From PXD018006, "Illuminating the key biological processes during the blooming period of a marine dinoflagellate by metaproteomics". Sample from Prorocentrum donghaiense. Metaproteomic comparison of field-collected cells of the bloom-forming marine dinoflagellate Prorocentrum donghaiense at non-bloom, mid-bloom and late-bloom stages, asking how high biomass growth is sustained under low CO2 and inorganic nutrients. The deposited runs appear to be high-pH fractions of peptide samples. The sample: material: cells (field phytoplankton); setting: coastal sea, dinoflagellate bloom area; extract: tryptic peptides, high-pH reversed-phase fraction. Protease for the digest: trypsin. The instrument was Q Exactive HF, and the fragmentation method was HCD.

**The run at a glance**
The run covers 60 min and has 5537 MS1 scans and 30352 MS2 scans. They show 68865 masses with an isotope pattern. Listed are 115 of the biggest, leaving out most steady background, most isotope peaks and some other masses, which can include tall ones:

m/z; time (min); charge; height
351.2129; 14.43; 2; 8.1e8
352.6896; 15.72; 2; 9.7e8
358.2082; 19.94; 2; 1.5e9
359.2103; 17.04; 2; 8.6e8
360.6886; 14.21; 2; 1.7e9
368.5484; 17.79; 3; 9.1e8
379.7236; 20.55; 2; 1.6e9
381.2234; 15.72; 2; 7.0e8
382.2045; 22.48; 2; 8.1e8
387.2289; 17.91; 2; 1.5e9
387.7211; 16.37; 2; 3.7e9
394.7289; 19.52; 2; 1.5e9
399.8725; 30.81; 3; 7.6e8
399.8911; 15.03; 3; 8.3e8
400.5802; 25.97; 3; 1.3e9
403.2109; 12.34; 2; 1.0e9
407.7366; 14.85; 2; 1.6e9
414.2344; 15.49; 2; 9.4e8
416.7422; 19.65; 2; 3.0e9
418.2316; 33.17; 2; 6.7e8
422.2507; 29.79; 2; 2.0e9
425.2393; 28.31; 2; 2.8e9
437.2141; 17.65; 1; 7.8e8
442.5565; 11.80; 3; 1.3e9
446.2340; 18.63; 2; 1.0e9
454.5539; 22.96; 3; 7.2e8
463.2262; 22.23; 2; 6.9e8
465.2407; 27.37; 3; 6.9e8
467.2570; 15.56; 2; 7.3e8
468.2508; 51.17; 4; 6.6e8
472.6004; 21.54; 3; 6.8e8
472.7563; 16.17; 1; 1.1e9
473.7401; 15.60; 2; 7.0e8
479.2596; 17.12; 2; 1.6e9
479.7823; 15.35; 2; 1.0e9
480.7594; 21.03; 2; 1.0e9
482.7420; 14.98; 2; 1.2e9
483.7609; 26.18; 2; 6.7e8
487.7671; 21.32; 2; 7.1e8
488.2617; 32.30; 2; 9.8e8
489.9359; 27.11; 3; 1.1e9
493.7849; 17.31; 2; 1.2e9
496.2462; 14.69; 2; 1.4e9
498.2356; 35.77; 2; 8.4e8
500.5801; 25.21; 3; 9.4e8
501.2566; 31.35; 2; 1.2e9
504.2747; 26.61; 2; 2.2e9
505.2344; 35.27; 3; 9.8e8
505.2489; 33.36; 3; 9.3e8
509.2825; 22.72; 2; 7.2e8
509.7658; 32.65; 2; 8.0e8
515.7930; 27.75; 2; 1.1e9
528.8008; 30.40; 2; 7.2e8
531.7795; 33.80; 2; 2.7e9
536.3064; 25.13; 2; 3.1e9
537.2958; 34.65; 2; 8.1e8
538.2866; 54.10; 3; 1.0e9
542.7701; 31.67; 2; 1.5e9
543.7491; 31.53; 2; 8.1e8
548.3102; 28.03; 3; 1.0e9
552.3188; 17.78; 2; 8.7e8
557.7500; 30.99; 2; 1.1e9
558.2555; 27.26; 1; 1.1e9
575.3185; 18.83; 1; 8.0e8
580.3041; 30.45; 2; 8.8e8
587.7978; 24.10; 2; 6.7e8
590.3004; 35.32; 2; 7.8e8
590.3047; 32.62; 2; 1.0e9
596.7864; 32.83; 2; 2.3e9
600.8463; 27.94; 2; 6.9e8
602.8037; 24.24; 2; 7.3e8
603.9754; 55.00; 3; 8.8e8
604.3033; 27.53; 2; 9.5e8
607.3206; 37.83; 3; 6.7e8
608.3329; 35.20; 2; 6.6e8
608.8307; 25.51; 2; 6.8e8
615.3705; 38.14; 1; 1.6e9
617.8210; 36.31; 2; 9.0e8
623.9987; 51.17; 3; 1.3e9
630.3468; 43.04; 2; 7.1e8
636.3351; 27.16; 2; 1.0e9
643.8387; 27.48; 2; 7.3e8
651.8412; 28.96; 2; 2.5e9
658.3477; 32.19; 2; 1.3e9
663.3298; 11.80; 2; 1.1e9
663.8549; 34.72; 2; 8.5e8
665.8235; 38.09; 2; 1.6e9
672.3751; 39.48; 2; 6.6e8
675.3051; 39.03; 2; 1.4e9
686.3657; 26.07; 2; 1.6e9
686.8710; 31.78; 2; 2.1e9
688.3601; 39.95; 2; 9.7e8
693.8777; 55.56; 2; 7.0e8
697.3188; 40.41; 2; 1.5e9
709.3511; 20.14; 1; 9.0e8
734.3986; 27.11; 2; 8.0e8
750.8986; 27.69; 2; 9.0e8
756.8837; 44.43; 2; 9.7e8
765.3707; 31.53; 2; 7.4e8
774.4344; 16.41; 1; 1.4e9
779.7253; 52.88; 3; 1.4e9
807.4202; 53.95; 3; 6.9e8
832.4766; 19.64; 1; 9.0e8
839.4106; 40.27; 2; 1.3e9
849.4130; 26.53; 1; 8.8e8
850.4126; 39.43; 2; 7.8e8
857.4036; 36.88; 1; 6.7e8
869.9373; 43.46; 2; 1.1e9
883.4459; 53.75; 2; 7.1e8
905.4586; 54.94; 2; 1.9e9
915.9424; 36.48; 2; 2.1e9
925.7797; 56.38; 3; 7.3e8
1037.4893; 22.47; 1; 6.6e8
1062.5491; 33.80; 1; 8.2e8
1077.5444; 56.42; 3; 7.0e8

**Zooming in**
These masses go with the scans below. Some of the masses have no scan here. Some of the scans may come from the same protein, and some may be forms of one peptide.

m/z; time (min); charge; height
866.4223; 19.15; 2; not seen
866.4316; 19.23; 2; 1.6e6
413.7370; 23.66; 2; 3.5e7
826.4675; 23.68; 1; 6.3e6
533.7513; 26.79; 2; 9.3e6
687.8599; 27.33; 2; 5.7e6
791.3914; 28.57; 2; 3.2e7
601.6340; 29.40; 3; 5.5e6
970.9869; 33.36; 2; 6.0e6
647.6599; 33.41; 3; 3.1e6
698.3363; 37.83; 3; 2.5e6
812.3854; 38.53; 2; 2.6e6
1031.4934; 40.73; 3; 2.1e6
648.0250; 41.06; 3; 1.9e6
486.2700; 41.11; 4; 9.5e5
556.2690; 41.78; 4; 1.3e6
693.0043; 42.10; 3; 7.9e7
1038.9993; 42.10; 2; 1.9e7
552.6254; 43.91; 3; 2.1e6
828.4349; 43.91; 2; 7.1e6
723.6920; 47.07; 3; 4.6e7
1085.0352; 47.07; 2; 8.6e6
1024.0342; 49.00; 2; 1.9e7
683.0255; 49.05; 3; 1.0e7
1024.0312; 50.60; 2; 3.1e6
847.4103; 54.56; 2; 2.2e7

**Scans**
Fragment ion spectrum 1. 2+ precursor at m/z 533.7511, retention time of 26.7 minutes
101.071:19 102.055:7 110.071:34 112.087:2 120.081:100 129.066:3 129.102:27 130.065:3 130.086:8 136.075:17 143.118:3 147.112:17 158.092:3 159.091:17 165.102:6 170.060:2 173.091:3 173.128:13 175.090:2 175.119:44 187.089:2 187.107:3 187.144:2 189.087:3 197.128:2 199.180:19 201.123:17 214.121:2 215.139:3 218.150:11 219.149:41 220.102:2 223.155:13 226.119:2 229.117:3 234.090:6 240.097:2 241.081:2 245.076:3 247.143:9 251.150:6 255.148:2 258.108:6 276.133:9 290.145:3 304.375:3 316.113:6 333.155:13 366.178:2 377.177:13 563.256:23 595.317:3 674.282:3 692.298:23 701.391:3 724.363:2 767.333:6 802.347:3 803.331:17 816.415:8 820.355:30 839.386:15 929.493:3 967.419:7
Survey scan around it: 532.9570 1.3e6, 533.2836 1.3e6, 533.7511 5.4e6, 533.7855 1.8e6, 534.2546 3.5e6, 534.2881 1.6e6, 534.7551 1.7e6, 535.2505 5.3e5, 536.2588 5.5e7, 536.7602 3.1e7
What each peak is:
175.119	y1
290.145	y2
377.177	y3
563.256	y4
692.298	y5
820.355	y6
967.419	y7
247.143	b2
158.092	y1-17
674.282	y5-18
802.347	y6-18
803.331	y6-17
219.149	a2
240.097	internal-QE-18
258.108	internal-QE
276.133	internal-FQ
101.071	immonium Q
102.055	immonium E
112.087	immonium R-17
120.081	immonium F
159.091	immonium W
Top hit: VFQEWSDR [confident]
Source protein: CMP/dCMP-type deaminase domain-containing protein (PCOR1329_LOCUS8276, A0ABN9Q5P5, Prorocentrum cordatum)

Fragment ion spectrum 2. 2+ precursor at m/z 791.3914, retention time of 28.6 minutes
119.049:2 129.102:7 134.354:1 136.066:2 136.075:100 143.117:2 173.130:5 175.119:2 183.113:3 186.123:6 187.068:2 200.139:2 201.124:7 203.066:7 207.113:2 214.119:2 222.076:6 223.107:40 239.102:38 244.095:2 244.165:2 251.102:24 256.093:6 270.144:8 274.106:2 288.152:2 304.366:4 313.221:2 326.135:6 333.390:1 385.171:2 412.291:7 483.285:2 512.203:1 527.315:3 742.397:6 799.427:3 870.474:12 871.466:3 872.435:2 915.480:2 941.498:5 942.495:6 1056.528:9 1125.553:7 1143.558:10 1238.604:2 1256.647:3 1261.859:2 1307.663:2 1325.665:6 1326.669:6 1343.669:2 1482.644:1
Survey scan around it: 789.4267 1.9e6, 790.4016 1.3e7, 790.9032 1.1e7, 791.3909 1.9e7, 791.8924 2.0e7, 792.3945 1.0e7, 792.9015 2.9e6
What each peak is:
239.102	y2
326.135	y3
200.139	b2
313.221	b3
412.291	b4
527.315	b5
742.397	b7
799.427	b8
870.474	b9
941.498	b10
1056.528	b11
1143.558	b12
1256.647	b13
1343.669	b14
183.113	b2-17
1125.553	b12-18
1325.665	b14-18
173.130	internal-SL-28
187.068	internal-AD
201.124	internal-SL
203.066	internal-DS
223.107	internal-SY-28
251.102	internal-SY
270.144	internal-SLS-18
288.152	internal-SLS
136.075	immonium Y
942.495	b10 13C
1326.669	b14-18 13C
Top hit: KALVDNTGAADSLSYG [confident]
Source protein: Uncharacterized protein (PCOR1329_LOCUS29299, A0ABN9SFB0, Prorocentrum cordatum)

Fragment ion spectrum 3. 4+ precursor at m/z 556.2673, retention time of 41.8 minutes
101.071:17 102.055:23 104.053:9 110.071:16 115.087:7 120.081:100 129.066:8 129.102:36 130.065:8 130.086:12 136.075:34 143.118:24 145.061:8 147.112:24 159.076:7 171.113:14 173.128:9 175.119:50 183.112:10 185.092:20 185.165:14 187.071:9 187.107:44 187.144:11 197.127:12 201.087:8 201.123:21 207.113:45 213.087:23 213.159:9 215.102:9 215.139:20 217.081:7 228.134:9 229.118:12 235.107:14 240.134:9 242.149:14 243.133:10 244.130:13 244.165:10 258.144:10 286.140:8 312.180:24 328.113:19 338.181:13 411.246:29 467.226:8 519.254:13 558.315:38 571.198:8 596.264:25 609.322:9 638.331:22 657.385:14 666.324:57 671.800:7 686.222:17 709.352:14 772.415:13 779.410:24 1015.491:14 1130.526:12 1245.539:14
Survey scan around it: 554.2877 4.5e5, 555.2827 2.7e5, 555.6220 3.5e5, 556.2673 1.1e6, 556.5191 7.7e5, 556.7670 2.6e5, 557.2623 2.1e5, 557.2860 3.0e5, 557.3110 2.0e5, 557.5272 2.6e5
What each peak is:
175.119	y1
312.180	y2
411.246	y3
558.315	y4
657.385	y5
772.415	y6
258.144	y6^3+
1015.491	y9
1130.526	y10
244.130	b2
102.055	immonium E
110.071	immonium H
120.081	immonium F
Top hit: DKGFGFITPEDGGEDVFVHR [probable]
Source protein: CSD domain-containing protein (PCOR1329_LOCUS58015, A0ABN9VID6, Prorocentrum cordatum)

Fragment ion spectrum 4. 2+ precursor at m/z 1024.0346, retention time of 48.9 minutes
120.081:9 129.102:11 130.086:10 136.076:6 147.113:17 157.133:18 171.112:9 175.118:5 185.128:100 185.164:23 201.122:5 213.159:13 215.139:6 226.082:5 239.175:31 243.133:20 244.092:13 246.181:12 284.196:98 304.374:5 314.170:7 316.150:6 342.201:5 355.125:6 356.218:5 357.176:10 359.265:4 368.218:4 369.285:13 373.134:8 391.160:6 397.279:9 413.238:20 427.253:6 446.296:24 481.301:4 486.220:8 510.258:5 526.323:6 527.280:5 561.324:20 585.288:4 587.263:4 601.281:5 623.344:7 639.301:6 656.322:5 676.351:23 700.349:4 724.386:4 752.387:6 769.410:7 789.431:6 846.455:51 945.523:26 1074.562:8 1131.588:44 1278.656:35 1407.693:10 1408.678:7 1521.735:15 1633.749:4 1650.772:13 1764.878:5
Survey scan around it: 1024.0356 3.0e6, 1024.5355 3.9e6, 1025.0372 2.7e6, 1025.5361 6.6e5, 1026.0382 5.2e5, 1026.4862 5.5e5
What each peak is:
147.113	y1
246.181	y2
359.265	y3
446.296	y4
561.324	y5
676.351	y6
789.431	y7
846.455	y8
945.523	y9
1074.562	y10
1131.588	y11
1278.656	y12
1407.693	y13
1521.735	y14
1650.772	y15
185.128	b2
284.196	b3
397.279	b4
526.323	b5
769.410	b7
129.102	y1-18
130.086	y1-17
1633.749	y15-17
623.344	b6-17
752.387	b7-17
157.133	a2
369.285	a4
171.112	internal-AV
185.164	internal-VI-28
201.122	internal-SL
213.159	internal-VI
215.139	internal-IE-28
226.082	internal-EN-18
243.133	internal-IE
244.092	internal-EN
316.150	internal-DSL
342.201	internal-VIE
355.125	internal-ENE-18
357.176	internal-IEN
373.134	internal-ENE
391.160	internal-NEF
413.238	internal-AVIE
486.220	internal-IENE
120.081	immonium F
Top hit: IAVIENEFGEVGIDDSLVK [confident]
Source protein: CCHC-type domain-containing protein (PCOR1329_LOCUS38709, A0ABN9TGF5, Prorocentrum cordatum)

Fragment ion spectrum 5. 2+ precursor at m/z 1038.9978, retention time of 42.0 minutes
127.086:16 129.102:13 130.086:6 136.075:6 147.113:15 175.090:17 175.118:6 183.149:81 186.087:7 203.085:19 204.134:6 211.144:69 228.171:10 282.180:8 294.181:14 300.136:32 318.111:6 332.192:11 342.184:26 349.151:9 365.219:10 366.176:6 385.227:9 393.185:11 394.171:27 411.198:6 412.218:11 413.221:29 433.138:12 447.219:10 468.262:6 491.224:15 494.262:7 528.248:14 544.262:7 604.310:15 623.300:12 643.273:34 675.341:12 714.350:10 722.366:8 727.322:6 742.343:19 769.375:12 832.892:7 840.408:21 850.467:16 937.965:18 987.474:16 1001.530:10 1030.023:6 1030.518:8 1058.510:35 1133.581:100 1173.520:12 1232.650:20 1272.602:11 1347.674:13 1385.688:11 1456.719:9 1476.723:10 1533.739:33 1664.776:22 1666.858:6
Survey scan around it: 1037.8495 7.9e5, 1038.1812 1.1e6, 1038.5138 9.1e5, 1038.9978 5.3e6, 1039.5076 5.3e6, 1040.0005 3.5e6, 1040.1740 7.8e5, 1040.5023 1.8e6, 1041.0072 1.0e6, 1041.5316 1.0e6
What each peak is:
147.113	y1
294.181	y2
365.219	y3
494.262	y4
623.300	y5
722.366	y6
850.467	y7
1133.581	y10
1232.650	y11
1347.674	y12
1476.723	y13
1533.739	y14
1664.776	y15
832.892	y15^2+
937.965	y17^2+
203.085	b2
300.136	b3
413.221	b4
544.262	b5
129.102	y1-18
130.086	y1-17
175.090	a2
385.227	a4
318.111	internal-MGE
342.184	internal-MPI
412.218	internal-PADK
433.138	internal-MGED
528.248	internal-PIMGE
643.273	internal-PIMGED
Top hit: AMPIMGEDVPADKVEEAFK [confident]
Source protein: EF-hand domain-containing protein (PCOR1329_LOCUS27217, A0ABN9S934, Prorocentrum cordatum)

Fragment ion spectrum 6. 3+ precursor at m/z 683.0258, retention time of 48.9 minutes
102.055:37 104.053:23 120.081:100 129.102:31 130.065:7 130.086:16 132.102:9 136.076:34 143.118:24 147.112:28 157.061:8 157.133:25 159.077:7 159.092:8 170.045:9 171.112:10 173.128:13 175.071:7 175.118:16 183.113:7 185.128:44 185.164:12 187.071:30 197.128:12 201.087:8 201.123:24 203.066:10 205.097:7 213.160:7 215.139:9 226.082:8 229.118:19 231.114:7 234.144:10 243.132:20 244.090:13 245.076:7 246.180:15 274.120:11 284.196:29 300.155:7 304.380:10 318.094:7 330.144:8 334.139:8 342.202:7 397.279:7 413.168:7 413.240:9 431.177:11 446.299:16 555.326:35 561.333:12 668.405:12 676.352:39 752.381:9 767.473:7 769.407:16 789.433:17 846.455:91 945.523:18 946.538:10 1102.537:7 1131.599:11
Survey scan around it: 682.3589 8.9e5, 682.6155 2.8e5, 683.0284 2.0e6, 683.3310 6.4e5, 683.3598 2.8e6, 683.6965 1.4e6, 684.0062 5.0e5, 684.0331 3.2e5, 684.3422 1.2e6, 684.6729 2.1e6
The same neutral mass as scan 4, in a different charge state and at about the same time. The peaks in common include that scan's b7, y1, y2, y4, y6, y7, y8 and y9.
What each peak is:
147.112	y1
246.180	y2
446.299	y4
676.352	y6
789.433	y7
846.455	y8
945.523	y9
185.128	b2
284.196	b3
397.279	b4
769.407	b7
1102.537	b10
129.102	y1-18
130.086	y1-17
215.139	y4-17^2+
752.381	b7-17
157.133	a2
143.118	internal-AV-28
159.077	internal-GE-28
171.112	internal-AV
173.128	internal-SL-28
175.071	internal-DS-28
183.113	internal-SL-18
185.164	internal-VI-28
187.071	internal-GE
201.123	internal-SL
203.066	internal-DS
205.097	internal-FG
213.160	internal-VI
226.082	internal-EN-18
229.118	internal-EV
243.132	internal-IE
244.090	internal-EN
318.094	internal-DDS
334.139	internal-EFG
342.202	internal-VIE
413.240	internal-AVIE
431.177	internal-IDDS
102.055	immonium E
120.081	immonium F
Top hit: IAVIENEFGEVGIDDSLVK [confident]
Source protein: CCHC-type domain-containing protein (PCOR1329_LOCUS38709, A0ABN9TGF5, Prorocentrum cordatum)

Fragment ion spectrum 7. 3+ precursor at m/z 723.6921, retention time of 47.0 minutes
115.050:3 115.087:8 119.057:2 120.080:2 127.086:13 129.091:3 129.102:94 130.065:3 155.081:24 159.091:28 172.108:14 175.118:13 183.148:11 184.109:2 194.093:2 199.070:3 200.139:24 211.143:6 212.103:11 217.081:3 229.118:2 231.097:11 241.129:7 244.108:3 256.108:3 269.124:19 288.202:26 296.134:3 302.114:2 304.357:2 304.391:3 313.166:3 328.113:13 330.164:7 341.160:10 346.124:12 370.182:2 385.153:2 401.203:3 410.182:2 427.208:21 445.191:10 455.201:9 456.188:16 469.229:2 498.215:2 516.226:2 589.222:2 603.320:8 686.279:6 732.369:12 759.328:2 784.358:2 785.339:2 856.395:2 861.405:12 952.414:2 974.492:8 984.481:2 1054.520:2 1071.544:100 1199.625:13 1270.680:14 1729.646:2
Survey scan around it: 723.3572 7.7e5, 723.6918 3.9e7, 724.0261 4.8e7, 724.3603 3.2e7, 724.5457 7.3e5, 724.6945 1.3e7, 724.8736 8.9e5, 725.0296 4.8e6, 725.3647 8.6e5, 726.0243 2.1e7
What each peak is:
175.118	y1
288.202	y2
603.320	y4
732.369	y5
861.405	y6
974.492	y7
1071.544	y8
1199.625	y9
1270.680	y10
115.050	b2
212.103	b3
269.124	b4
455.201	b5
1054.520	y8-17
194.093	b3-18
952.414	b10-18
184.109	a3
241.129	a4
427.208	a5
127.086	internal-GP-28
155.081	internal-GP
183.148	internal-PL-28
199.070	internal-DT-18
200.139	internal-AK
211.143	internal-PL
217.081	internal-DT
229.118	internal-EV
231.097	internal-TE
244.108	internal-GW
302.114	internal-WD
328.113	internal-DTE-18
330.164	internal-TEV
341.160	internal-PGW
346.124	internal-DTE
401.203	internal-TEVA
445.191	internal-DTEV
456.188	internal-PGWD
469.229	internal-PLEE
686.279	internal-PGWDTE
159.091	immonium W
Top hit: GGPGWDTEVAKPLEEWEIR [confident]
Source protein: Eukaryotic translation initiation factor 2A (PCOR1329_LOCUS59805, A0ABN9VQ64, Prorocentrum cordatum)

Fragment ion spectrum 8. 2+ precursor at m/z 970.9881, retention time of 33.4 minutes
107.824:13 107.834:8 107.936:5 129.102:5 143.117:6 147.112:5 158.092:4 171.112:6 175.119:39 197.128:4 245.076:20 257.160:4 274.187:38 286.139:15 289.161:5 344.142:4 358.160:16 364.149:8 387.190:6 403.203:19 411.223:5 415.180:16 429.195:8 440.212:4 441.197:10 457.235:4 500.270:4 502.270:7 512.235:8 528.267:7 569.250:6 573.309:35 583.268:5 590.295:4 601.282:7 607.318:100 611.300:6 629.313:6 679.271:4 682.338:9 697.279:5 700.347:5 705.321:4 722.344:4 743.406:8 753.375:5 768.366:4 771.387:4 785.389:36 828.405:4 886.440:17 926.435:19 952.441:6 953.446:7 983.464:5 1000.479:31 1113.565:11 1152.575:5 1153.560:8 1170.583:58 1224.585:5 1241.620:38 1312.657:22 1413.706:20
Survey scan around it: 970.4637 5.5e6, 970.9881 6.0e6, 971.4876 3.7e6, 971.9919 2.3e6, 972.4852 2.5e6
What each peak is:
175.119	y1
289.161	y2
403.203	y3
502.270	y4
573.309	y5
785.389	y7
886.440	y8
1000.479	y9
1113.565	y10
1170.583	y11
1241.620	y12
1312.657	y13
1413.706	y14
171.112	b2
286.139	b3
415.180	b4
528.267	b5
629.313	b6
700.347	b7
771.387	b8
828.405	b9
158.092	y1-17
768.366	y7-17
1152.575	y11-18
1153.560	y11-17
1224.585	y12-17
611.300	b6-18
682.338	b7-18
753.375	b8-18
143.117	a2
500.270	a5
245.076	internal-DE
344.142	internal-VDE
358.160	internal-DEL
Top hit: AVDELTAAGLNTPDAVNNR [confident]
Source protein: NAD(P)-binding domain-containing protein (PCOR1329_LOCUS46119, A0ABN9U853, Prorocentrum cordatum)

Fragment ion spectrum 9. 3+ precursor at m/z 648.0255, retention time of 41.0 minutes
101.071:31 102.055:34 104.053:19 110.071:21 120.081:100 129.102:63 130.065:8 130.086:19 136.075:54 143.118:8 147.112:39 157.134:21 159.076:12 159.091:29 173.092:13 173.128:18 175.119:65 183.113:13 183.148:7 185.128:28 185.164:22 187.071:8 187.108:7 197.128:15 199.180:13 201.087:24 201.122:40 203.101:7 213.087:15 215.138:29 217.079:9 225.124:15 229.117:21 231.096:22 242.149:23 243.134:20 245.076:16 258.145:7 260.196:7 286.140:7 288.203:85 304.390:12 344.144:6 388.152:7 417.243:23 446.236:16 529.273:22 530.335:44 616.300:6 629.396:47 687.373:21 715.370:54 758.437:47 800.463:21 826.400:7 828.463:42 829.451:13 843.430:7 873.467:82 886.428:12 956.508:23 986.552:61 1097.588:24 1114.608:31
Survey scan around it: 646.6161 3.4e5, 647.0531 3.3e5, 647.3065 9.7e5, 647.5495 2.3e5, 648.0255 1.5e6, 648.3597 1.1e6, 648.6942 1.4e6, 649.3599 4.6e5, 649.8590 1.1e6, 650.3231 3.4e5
What each peak is:
175.119	y1
288.203	y2
417.243	y3
530.335	y4
629.396	y5
873.467	y7
986.552	y8
1114.608	y9
529.273	b4
616.300	b5
715.370	b6
828.463	b7
956.508	b8
1097.588	y9-17
687.373	a6
800.463	a7
344.144	internal-EDV
101.071	immonium Q
102.055	immonium E
Top hit: RKEDSVIQLEDVIEIR [probable]
Source protein: PH domain-containing protein (PCOR1329_LOCUS55202, A0ABN9V6T8, Prorocentrum cordatum)

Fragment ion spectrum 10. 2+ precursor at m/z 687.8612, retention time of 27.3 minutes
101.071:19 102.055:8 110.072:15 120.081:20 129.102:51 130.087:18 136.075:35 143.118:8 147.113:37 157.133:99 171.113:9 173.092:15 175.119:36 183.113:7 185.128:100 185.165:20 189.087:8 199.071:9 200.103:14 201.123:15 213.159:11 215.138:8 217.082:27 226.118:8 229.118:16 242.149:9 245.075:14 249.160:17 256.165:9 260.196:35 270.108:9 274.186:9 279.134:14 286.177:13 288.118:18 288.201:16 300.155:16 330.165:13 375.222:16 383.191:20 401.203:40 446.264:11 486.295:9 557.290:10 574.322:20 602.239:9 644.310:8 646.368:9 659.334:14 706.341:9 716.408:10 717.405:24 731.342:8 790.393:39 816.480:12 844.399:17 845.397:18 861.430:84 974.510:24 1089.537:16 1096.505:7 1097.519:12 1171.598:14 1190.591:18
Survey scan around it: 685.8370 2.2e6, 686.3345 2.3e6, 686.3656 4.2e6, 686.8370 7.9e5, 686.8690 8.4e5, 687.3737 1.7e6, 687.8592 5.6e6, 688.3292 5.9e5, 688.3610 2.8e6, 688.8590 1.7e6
What each peak is:
147.113	y1
260.196	y2
375.222	y3
446.264	y4
574.322	y5
790.393	y7
861.430	y8
974.510	y9
1190.591	y11
185.128	b2
401.203	b4
129.102	y1-18
130.087	y1-17
557.290	y5-17
844.399	y8-17
383.191	b4-18
1097.519	b11-18
157.133	a2
173.092	internal-AT
189.087	internal-SE-28
199.071	internal-SE-18
200.103	internal-QA
201.123	internal-DL-28
217.082	internal-SE
229.118	internal-DL
270.108	internal-ASE-18
286.177	internal-IAT
288.118	internal-ASE
300.155	internal-ADL
330.165	internal-SEI
101.071	immonium Q
102.055	immonium E
845.397	y8-17 13C
Top hit: LASEIATDQADLK [confident]
Source protein: Uncharacterized protein (PCOR1329_LOCUS29299, A0ABN9SFB0, Prorocentrum cordatum)

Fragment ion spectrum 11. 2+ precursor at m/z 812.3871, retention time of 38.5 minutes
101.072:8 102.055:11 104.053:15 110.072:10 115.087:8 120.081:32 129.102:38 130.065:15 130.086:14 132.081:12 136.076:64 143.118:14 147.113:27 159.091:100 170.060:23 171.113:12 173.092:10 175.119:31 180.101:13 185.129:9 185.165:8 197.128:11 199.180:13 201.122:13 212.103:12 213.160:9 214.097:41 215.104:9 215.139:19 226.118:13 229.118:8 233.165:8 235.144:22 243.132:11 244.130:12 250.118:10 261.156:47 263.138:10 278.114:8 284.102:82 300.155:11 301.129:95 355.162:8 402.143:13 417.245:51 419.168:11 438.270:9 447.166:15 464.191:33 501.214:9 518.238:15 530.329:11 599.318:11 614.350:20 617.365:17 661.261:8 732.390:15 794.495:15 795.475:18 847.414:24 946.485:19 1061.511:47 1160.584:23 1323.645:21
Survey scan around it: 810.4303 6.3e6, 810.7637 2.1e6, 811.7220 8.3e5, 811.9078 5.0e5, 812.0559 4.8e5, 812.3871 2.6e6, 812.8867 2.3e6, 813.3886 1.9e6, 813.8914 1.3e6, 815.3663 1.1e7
What each peak is:
147.113	y1
261.156	y2
417.245	y4
530.329	y5
617.365	y6
732.390	y7
847.414	y8
946.485	y9
1061.511	y10
1160.584	y11
1323.645	y12
301.129	b2
464.191	b3
129.102	y1-18
130.086	y1-17
244.130	y2-17
284.102	b2-17
447.166	b3-17
661.261	b5-17
143.118	internal-IG-28
171.113	internal-IG
201.122	internal-SI
215.104	internal-VD
235.144	internal-YV-28
250.118	internal-NY-28
263.138	internal-YV
278.114	internal-NY
136.076	immonium Y
159.091	immonium W
Top hit: WNYVDVDDSIGVNK [confident]
Source protein: Glycoside hydrolase family 31 TIM barrel domain-containing protein (PCOR1329_LOCUS24075, A0ABN9RVC9, Prorocentrum cordatum)

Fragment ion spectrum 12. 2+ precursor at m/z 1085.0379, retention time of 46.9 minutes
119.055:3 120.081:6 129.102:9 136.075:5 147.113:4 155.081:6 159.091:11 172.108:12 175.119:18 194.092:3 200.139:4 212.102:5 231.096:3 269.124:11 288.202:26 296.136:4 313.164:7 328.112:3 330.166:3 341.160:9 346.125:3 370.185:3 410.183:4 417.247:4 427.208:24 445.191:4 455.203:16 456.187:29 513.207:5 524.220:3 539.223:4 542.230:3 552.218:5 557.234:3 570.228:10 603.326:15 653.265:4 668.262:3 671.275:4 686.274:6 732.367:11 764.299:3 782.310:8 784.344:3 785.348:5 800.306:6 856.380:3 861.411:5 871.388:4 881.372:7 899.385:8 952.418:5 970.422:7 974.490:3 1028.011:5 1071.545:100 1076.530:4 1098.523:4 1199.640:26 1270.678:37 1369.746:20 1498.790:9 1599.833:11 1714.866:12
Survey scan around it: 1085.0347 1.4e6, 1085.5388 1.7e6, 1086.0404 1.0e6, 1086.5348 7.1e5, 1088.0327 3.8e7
Same neutral mass as scan 7, in a different charge state and at about the same time. Recurring here: that scan's y2, y4, y5, y6, y7, y8, y9 and y10.
What each peak is:
175.119	y1
288.202	y2
417.247	y3
603.326	y4
732.367	y5
861.411	y6
974.490	y7
1071.545	y8
1199.640	y9
1270.678	y10
1369.746	y11
1498.790	y12
1599.833	y13
1714.866	y14
1028.011	y17^2+
212.102	b3
269.124	b4
455.203	b5
570.228	b6
671.275	b7
899.385	b9
970.422	b10
1098.523	b11
194.092	b3-18
552.218	b6-18
653.265	b7-18
782.310	b8-18
881.372	b9-18
952.418	b10-18
427.208	a5
871.388	a9
1076.530	prec-17^2+
155.081	internal-GP
200.139	internal-AK
231.096	internal-TE
328.112	internal-DTE-18
330.166	internal-TEV
341.160	internal-PGW
346.125	internal-DTE
445.191	internal-DTEV
456.187	internal-PGWD
557.234	internal-PGWDT
686.274	internal-PGWDTE
159.091	immonium W
Top hit: GGPGWDTEVAKPLEEWEIR [confident]
Source protein: Eukaryotic translation initiation factor 2A (PCOR1329_LOCUS59805, A0ABN9VQ64, Prorocentrum cordatum)

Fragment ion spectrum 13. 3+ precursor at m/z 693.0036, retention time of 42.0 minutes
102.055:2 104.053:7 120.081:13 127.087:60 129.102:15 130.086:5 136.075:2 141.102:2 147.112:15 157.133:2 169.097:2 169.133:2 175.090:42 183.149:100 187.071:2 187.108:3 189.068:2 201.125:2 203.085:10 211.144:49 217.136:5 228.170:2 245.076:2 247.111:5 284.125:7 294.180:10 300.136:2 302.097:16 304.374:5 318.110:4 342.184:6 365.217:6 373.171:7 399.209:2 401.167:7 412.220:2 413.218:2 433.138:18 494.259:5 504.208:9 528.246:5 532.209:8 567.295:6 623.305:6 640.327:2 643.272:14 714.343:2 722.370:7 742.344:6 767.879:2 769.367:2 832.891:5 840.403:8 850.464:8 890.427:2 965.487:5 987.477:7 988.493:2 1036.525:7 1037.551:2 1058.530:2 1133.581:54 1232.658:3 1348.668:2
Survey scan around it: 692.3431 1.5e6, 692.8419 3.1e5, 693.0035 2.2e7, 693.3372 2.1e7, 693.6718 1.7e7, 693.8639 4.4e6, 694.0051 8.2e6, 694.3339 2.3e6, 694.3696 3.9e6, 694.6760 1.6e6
Same neutral mass as scan 5, in a different charge state and at about the same time. Shared peaks include scan 5's y3, y4, y5, y6, y7, y10, y11 and y15^2+.
What each peak is:
147.112	y1
294.180	y2
365.217	y3
494.259	y4
623.305	y5
722.370	y6
850.464	y7
965.487	y8
1036.525	y9
1133.581	y10
567.295	y10^2+
1232.658	y11
832.891	y15^2+
203.085	b2
300.136	b3
413.218	b4
129.102	y1-18
130.086	y1-17
175.090	a2
284.125	internal-PAD
302.097	internal-GED
318.110	internal-MGE
342.184	internal-MPI
401.167	internal-GEDV
412.220	internal-PADK
433.138	internal-MGED
528.246	internal-PIMGE
640.327	internal-PADKVE
643.272	internal-PIMGED
102.055	immonium E
104.053	immonium M
120.081	immonium F
Top hit: AMPIMGEDVPADKVEEAFK [confident]
Source protein: EF-hand domain-containing protein (PCOR1329_LOCUS27217, A0ABN9S934, Prorocentrum cordatum)

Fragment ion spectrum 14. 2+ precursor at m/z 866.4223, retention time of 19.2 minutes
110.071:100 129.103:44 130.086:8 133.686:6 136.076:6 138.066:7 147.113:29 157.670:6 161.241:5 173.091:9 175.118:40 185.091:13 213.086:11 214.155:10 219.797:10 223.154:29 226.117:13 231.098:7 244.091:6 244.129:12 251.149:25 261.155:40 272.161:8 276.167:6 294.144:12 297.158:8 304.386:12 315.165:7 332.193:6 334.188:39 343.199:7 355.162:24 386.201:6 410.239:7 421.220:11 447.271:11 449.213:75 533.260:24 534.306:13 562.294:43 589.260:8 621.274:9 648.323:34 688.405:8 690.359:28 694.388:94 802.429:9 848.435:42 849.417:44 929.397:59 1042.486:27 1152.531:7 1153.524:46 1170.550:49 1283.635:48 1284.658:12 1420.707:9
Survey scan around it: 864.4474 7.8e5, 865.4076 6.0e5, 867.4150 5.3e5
What each peak is:
147.113	y1
261.155	y2
332.193	y3
533.260	y5
929.397	y9
1042.486	y10
1170.550	y11
1283.635	y12
1420.707	y13
213.086	b2
449.213	b4
562.294	b5
690.359	b6
129.103	y1-18
130.086	y1-17
244.129	y2-17
315.165	y3-17
1152.531	y11-18
1153.524	y11-17
294.144	b3-18
185.091	a2
421.220	a4
534.306	a5
223.154	internal-HI-28
251.149	internal-HI
334.188	internal-PVH
386.201	internal-QIGS
447.271	internal-PVHI
110.071	immonium H
Top hit: DPVHIQIGSHDNSANK [confident]
Source protein: RNA helicase (PCOR1329_LOCUS67239, A0ABN9WKZ6, Prorocentrum cordatum)

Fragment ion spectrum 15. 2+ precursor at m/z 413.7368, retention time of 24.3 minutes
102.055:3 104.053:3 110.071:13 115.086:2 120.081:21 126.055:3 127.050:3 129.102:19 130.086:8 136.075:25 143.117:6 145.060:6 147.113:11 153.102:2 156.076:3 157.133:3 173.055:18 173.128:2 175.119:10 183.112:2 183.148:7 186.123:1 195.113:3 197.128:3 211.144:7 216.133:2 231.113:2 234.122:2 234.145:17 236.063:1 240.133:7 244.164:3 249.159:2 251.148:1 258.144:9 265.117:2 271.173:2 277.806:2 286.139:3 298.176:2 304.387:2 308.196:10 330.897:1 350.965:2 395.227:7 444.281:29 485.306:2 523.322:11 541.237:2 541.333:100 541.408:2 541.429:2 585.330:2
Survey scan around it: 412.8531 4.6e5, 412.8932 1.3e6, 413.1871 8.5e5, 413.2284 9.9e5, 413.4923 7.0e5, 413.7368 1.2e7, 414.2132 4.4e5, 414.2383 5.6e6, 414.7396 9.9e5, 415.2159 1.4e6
What each peak is:
147.113	y1
234.145	y2
444.281	y4
541.333	y5
271.173	y5^2+
173.055	b2
286.139	b3
129.102	y1-18
130.086	y1-17
216.133	y2-18
523.322	y5-18
145.060	a2
258.144	a3
183.148	internal-LP-28
195.113	internal-PP
211.144	internal-LP
298.176	internal-PIS
308.196	internal-LPP
395.227	internal-PPIS
Top hit: DGLPPISK [likely]
Source protein: RanBP2-type domain-containing protein (PCOR1329_LOCUS40265, A0ABN9TMK3, Prorocentrum cordatum), if the peptide is right

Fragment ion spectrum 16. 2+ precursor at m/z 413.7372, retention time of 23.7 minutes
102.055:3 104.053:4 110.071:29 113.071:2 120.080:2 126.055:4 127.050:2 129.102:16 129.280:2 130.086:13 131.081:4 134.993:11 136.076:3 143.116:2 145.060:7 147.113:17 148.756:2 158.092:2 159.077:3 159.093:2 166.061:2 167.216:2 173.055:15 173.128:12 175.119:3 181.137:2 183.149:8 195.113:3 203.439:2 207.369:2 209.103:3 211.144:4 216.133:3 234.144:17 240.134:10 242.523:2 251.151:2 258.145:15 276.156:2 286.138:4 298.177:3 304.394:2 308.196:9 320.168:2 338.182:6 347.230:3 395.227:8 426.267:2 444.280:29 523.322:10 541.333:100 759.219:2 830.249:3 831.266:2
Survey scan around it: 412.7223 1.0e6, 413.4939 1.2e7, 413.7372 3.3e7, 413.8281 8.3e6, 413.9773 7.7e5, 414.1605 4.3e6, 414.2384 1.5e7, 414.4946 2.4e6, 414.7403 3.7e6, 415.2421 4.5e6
What each peak is:
147.113	y1
234.144	y2
347.230	y3
444.280	y4
541.333	y5
173.055	b2
286.138	b3
129.102	y1-18
130.086	y1-17
216.133	y2-18
426.267	y4-18
523.322	y5-18
145.060	a2
258.145	a3
183.149	internal-LP-28
195.113	internal-PP
211.144	internal-LP
298.177	internal-PIS
308.196	internal-LPP
395.227	internal-PPIS
Top hit: DGLPPISK [probable]
Source protein: RanBP2-type domain-containing protein (PCOR1329_LOCUS40265, A0ABN9TMK3, Prorocentrum cordatum)

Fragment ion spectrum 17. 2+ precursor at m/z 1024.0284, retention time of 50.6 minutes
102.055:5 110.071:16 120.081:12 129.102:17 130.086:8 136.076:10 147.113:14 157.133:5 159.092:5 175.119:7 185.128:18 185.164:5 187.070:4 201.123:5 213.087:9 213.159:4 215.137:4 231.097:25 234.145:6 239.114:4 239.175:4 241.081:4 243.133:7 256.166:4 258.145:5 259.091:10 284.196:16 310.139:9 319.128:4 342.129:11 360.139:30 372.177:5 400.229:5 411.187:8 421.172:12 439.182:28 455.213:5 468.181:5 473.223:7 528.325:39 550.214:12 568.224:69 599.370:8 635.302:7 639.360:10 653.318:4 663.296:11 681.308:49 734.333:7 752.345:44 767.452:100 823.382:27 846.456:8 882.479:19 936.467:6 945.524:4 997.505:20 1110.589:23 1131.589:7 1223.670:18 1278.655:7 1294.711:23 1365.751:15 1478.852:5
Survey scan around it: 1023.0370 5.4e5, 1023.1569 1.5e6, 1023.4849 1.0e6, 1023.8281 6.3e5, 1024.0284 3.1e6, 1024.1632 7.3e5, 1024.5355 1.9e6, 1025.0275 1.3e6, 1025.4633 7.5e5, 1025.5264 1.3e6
The same precursor as scan 4, but 2 min later. The peaks in common include that scan's b2, b3, y1, y8, y9, y11 and y12.
What each peak is:
147.113	y1
846.456	y8
945.524	y9
1131.589	y11
1278.655	y12
185.128	b2
284.196	b3
129.102	y1-18
130.086	y1-17
157.133	a2
102.055	immonium E
120.081	immonium F
Top hit: IAVIENEFGEVGIDDSLVK [probable]
Source protein: CCHC-type domain-containing protein (PCOR1329_LOCUS38709, A0ABN9TGF5, Prorocentrum cordatum)

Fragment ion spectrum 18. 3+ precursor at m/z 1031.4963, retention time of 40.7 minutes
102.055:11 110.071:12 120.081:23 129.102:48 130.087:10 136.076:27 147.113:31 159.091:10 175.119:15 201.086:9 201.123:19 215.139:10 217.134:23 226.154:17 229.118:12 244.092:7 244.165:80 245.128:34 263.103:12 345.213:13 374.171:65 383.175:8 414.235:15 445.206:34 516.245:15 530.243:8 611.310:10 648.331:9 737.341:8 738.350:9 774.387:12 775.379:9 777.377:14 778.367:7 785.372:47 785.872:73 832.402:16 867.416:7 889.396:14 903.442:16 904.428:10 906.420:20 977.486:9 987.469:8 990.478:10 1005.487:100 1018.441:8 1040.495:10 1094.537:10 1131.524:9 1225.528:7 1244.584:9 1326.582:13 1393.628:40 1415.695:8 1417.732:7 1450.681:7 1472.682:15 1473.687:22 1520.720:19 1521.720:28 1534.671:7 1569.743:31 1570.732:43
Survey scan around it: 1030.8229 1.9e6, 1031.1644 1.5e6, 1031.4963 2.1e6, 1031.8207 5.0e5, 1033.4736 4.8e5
What each peak is:
147.113	y1
244.165	y2
345.213	y3
832.402	y8
903.442	y9
1040.495	y10
1244.584	y12
1472.682	y14
1569.743	y15
785.372	y15^2+
414.235	b4
648.331	b6
777.377	b7
906.420	b8
1005.487	b9
1520.720	b14
129.102	y1-18
130.087	y1-17
226.154	y2-18
229.118	y4-17^2+
889.396	b8-17
987.469	b9-18
977.486	a9
201.086	internal-AE
217.134	internal-PF-28
245.128	internal-PF
374.171	internal-PFE
383.175	internal-PPMG
445.206	internal-PFEA
516.245	internal-PFEAA
530.243	internal-PPMGF
102.055	immonium E
110.071	immonium H
120.081	immonium F
136.076	immonium Y
785.872	y15^2+ 13C
1473.687	y14 13C
1521.720	b14 13C
Top hit: KGIDYAEEVPFEAAPPMGFHATGAEETPK as its M+3 isotope [confident]
Source protein: Cell division cycle 5-like protein (PCOR1329_LOCUS43277, A0ABN9TXH6, Prorocentrum cordatum)

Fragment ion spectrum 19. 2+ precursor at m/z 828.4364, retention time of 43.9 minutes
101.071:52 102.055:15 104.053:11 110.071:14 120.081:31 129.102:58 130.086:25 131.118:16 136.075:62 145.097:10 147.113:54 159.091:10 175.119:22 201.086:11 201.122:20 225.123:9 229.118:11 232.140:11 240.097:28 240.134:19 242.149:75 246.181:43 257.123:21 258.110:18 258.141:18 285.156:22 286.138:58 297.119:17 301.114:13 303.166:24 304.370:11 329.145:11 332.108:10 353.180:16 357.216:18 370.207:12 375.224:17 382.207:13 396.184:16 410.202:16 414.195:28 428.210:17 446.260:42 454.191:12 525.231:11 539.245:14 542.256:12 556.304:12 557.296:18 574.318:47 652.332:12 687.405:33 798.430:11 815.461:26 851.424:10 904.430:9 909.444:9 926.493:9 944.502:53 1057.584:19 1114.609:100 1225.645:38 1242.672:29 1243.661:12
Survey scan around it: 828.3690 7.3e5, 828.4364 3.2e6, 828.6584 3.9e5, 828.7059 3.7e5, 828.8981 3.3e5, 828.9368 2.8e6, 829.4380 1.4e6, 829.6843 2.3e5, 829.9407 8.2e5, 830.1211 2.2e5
What each peak is:
147.113	y1
246.181	y2
375.224	y3
446.260	y4
574.318	y5
687.405	y6
815.461	y7
944.502	y8
1057.584	y9
1114.609	y10
1242.672	y11
286.138	b3
414.195	b4
542.256	b5
129.102	y1-18
130.086	y1-17
357.216	y3-18
556.304	y5-18
557.296	y5-17
798.430	y7-17
926.493	y8-18
1225.645	y11-17
396.184	b4-18
525.231	b5-17
258.141	a3
201.086	internal-AE
201.122	internal-DL-28
229.118	internal-DL
240.097	internal-EQ-18
242.149	internal-LQ
257.123	internal-QQ
258.110	internal-EQ
329.145	internal-QAE
370.207	internal-LQQ
428.210	internal-QGLE
101.071	immonium Q
102.055	immonium E
Top hit: GDLQQGLEQIQAEVK [confident]
Source protein: CobW/HypB/UreG nucleotide-binding domain-containing protein (PCOR1329_LOCUS43850, A0ABN9TZI8, Prorocentrum cordatum)

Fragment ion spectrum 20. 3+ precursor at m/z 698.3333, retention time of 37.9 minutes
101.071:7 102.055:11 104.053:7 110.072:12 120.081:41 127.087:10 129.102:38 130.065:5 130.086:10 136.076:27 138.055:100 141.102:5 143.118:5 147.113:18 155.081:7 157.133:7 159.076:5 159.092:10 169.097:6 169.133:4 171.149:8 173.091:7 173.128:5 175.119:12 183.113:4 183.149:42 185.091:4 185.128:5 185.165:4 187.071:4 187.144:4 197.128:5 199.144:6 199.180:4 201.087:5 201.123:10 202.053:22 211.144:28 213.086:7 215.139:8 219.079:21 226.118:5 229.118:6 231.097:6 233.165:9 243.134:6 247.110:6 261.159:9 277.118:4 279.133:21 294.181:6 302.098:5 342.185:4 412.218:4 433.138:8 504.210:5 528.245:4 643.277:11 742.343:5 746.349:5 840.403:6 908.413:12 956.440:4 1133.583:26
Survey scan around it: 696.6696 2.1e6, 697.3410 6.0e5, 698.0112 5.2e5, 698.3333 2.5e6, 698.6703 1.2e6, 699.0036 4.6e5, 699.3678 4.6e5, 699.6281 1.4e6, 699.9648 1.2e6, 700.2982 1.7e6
Compared with scan 13, the neutral mass is about 15.99 Da heavier. Recurring here: that scan's y1, y2 and y10. Moved by the same mass: scan 13's b2 to 219.079.
What each peak is:
147.113	y1
294.181	y2
183.113	y3^2+
1133.583	y10
219.079	b2
129.102	y1-18
130.086	y1-17
155.081	b2-64
102.055	immonium E
104.053	immonium M
120.081	immonium F
Top hit: AM(ox)PIMGEDVPADKVEEAFK [probable]
Source protein: EF-hand domain-containing protein (PCOR1329_LOCUS27217, A0ABN9S934, Prorocentrum cordatum)

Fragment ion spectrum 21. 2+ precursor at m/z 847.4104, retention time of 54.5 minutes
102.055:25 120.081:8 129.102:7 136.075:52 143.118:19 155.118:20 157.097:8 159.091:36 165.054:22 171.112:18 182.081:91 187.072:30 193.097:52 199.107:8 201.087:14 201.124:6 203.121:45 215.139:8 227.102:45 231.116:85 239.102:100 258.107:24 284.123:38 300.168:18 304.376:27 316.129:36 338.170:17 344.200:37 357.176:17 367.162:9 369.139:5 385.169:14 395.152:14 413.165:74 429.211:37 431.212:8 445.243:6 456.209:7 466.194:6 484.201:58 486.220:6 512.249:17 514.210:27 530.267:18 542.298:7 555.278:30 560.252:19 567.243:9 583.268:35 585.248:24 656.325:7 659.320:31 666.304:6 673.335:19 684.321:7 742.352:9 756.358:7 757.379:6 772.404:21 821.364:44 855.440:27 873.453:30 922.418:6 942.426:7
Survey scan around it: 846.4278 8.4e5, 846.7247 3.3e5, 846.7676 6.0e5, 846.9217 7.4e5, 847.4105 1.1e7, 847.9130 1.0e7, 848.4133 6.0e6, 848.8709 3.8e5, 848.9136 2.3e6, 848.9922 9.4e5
What each peak is:
182.081	y1
239.102	y2
338.170	y3
821.364	y8
922.418	y9
231.116	b2
344.200	b3
659.320	b5
772.404	b6
873.453	b7
855.440	b7-18
203.121	a2
258.107	internal-GEA
284.123	internal-PEG
357.176	internal-GEAV
385.169	internal-TPEG
413.165	internal-PEGE
429.211	internal-IWE
431.212	internal-MIW
484.201	internal-PEGEA
542.298	internal-IWEL
560.252	internal-MIWE
583.268	internal-PEGEAV
102.055	immonium E
136.075	immonium Y
159.091	immonium W
Top hit: VMIWELTPEGEAVGY [confident]
Source protein: Guanine nucleotide-binding protein subunit beta-like protein (PCOR1329_LOCUS7488, A0ABN9Q397, Prorocentrum cordatum)

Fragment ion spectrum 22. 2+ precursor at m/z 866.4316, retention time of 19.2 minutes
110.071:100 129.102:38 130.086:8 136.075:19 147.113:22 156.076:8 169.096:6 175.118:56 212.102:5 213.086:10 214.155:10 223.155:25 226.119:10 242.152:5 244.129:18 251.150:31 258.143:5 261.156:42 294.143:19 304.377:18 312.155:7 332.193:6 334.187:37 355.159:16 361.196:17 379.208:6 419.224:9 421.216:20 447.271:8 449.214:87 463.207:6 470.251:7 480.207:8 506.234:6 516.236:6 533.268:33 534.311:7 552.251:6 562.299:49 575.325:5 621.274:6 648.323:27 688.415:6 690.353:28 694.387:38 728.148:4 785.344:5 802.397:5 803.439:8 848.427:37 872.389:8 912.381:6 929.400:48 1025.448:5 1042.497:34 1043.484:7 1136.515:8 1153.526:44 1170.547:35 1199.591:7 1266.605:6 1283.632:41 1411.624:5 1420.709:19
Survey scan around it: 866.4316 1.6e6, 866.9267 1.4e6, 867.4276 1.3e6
The same precursor as scan 14 and at about the same time. Recurring here: that scan's y2, y3, y5, y9, y10, y11, y12 and y13.
What each peak is:
147.113	y1
261.156	y2
332.193	y3
419.224	y4
533.268	y5
785.344	y7
872.389	y8
929.400	y9
1042.497	y10
1170.547	y11
1283.632	y12
1420.709	y13
213.086	b2
312.155	b3
449.214	b4
562.299	b5
690.353	b6
803.439	b7
1199.591	b11
129.102	y1-18
130.086	y1-17
244.129	y2-17
516.236	y5-17
912.381	y9-17
1153.526	y11-17
1266.605	y12-17
294.143	b3-18
421.216	a4
214.155	internal-IQ-28
223.155	internal-HI-28
242.152	internal-IQ
251.150	internal-HI
258.143	internal-IGS
334.187	internal-PVH
379.208	internal-HIQ
447.271	internal-PVHI
688.415	internal-PVHIQI
110.071	immonium H
Top hit: DPVHIQIGSHDNSANK [probable]
Source protein: RNA helicase (PCOR1329_LOCUS67239, A0ABN9WKZ6, Prorocentrum cordatum)

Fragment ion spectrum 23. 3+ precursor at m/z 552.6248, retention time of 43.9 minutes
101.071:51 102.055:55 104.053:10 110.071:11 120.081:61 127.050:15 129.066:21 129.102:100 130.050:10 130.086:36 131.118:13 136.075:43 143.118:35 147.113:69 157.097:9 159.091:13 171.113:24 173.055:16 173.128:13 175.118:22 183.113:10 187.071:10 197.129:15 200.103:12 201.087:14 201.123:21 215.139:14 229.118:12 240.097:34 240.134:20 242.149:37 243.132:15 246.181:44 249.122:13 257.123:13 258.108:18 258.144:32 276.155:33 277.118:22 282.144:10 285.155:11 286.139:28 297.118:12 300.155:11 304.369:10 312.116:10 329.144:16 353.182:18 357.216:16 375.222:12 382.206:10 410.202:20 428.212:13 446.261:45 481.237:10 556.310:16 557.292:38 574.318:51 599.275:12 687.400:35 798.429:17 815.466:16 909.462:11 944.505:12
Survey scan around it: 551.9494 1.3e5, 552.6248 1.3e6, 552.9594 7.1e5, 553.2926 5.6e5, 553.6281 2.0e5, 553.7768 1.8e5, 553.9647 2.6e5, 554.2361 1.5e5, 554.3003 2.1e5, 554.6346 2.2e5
The same neutral mass as scan 19, at another charge and at about the same time. The peaks in common include that scan's y1, y2, y3, y4, y5, y6, y7 and y8.
What each peak is:
147.113	y1
246.181	y2
375.222	y3
446.261	y4
574.318	y5
687.400	y6
815.466	y7
944.505	y8
173.055	b2
286.139	b3
599.275	b6
129.102	y1-18
130.086	y1-17
357.216	y3-18
556.310	y5-18
557.292	y5-17
798.429	y7-17
258.144	a3
282.144	internal-GLE-18
300.155	internal-GLE
329.144	internal-QAE
428.212	internal-QGLE
101.071	immonium Q
102.055	immonium E
Top hit: GDLQQGLEQIQAEVK [confident]
Source protein: CobW/HypB/UreG nucleotide-binding domain-containing protein (PCOR1329_LOCUS43850, A0ABN9TZI8, Prorocentrum cordatum)

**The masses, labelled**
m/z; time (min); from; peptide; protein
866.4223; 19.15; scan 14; DPVHIQIGSHDNSANK; RNA helicase (A0ABN9WKZ6)
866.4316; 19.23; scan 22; DPVHIQIGSHDNSANK; RNA helicase (A0ABN9WKZ6)
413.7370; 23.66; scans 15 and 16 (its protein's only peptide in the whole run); DGLPPISK; RanBP2-type domain-containing protein (A0ABN9TMK3) (rests on one peptide)
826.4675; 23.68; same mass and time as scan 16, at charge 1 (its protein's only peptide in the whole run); DGLPPISK; RanBP2-type domain-containing protein (A0ABN9TMK3) (rests on one peptide)
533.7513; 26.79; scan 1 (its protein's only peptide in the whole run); VFQEWSDR; CMP/dCMP-type deaminase domain-containing protein (A0ABN9Q5P5) (rests on one peptide)
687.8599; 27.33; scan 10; LASEIATDQADLK; Uncharacterized protein (A0ABN9SFB0)
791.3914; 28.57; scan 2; KALVDNTGAADSLSYG; Uncharacterized protein (A0ABN9SFB0)
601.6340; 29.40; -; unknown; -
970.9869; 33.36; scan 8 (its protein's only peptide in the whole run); AVDELTAAGLNTPDAVNNR; NAD(P)-binding domain-containing protein (A0ABN9U853) (rests on one peptide)
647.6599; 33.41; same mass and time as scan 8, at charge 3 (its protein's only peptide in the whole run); AVDELTAAGLNTPDAVNNR; NAD(P)-binding domain-containing protein (A0ABN9U853) (rests on one peptide)
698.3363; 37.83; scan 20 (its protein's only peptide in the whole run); AM(ox)PIMGEDVPADKVEEAFK; EF-hand domain-containing protein (A0ABN9S934) (rests on one peptide)
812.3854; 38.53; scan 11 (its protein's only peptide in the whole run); WNYVDVDDSIGVNK; Glycoside hydrolase family 31 TIM barrel domain-containing protein (A0ABN9RVC9) (rests on one peptide)
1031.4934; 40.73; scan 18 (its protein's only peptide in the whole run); KGIDYAEEVPFEAAPPMGFHATGAEETPK as its M+3 isotope; Cell division cycle 5-like protein (A0ABN9TXH6) (rests on one peptide)
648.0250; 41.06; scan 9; RKEDSVIQLEDVIEIR; PH domain-containing protein (A0ABN9V6T8)
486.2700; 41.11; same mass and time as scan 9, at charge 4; RKEDSVIQLEDVIEIR; PH domain-containing protein (A0ABN9V6T8)
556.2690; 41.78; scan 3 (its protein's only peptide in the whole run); DKGFGFITPEDGGEDVFVHR; CSD domain-containing protein (A0ABN9VID6) (rests on one peptide)
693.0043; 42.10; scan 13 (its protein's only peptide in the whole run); AMPIMGEDVPADKVEEAFK; EF-hand domain-containing protein (A0ABN9S934) (rests on one peptide)
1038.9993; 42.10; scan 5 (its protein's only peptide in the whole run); AMPIMGEDVPADKVEEAFK; EF-hand domain-containing protein (A0ABN9S934) (rests on one peptide)
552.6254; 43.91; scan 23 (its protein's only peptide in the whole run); GDLQQGLEQIQAEVK; CobW/HypB/UreG nucleotide-binding domain-containing protein (A0ABN9TZI8) (rests on one peptide)
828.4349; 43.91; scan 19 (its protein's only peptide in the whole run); GDLQQGLEQIQAEVK; CobW/HypB/UreG nucleotide-binding domain-containing protein (A0ABN9TZI8) (rests on one peptide)
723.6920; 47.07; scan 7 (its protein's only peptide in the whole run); GGPGWDTEVAKPLEEWEIR; Eukaryotic translation initiation factor 2A (A0ABN9VQ64) (rests on one peptide)
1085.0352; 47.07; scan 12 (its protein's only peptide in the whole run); GGPGWDTEVAKPLEEWEIR; Eukaryotic translation initiation factor 2A (A0ABN9VQ64) (rests on one peptide)
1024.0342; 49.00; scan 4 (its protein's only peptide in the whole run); IAVIENEFGEVGIDDSLVK; CCHC-type domain-containing protein (A0ABN9TGF5) (rests on one peptide)
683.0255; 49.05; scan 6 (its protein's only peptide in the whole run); IAVIENEFGEVGIDDSLVK; CCHC-type domain-containing protein (A0ABN9TGF5) (rests on one peptide)
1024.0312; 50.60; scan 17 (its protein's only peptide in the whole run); IAVIENEFGEVGIDDSLVK; CCHC-type domain-containing protein (A0ABN9TGF5) (rests on one peptide)
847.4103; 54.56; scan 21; VMIWELTPEGEAVGY; Guanine nucleotide-binding protein subunit beta-like protein (A0ABN9Q397)

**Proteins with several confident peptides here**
- Scans 2 and 10: 2 peptides of Uncharacterized protein (PCOR1329_LOCUS29299, A0ABN9SFB0, Prorocentrum cordatum). These scans cover residues 100-112 and 328-343 of its 410 residues.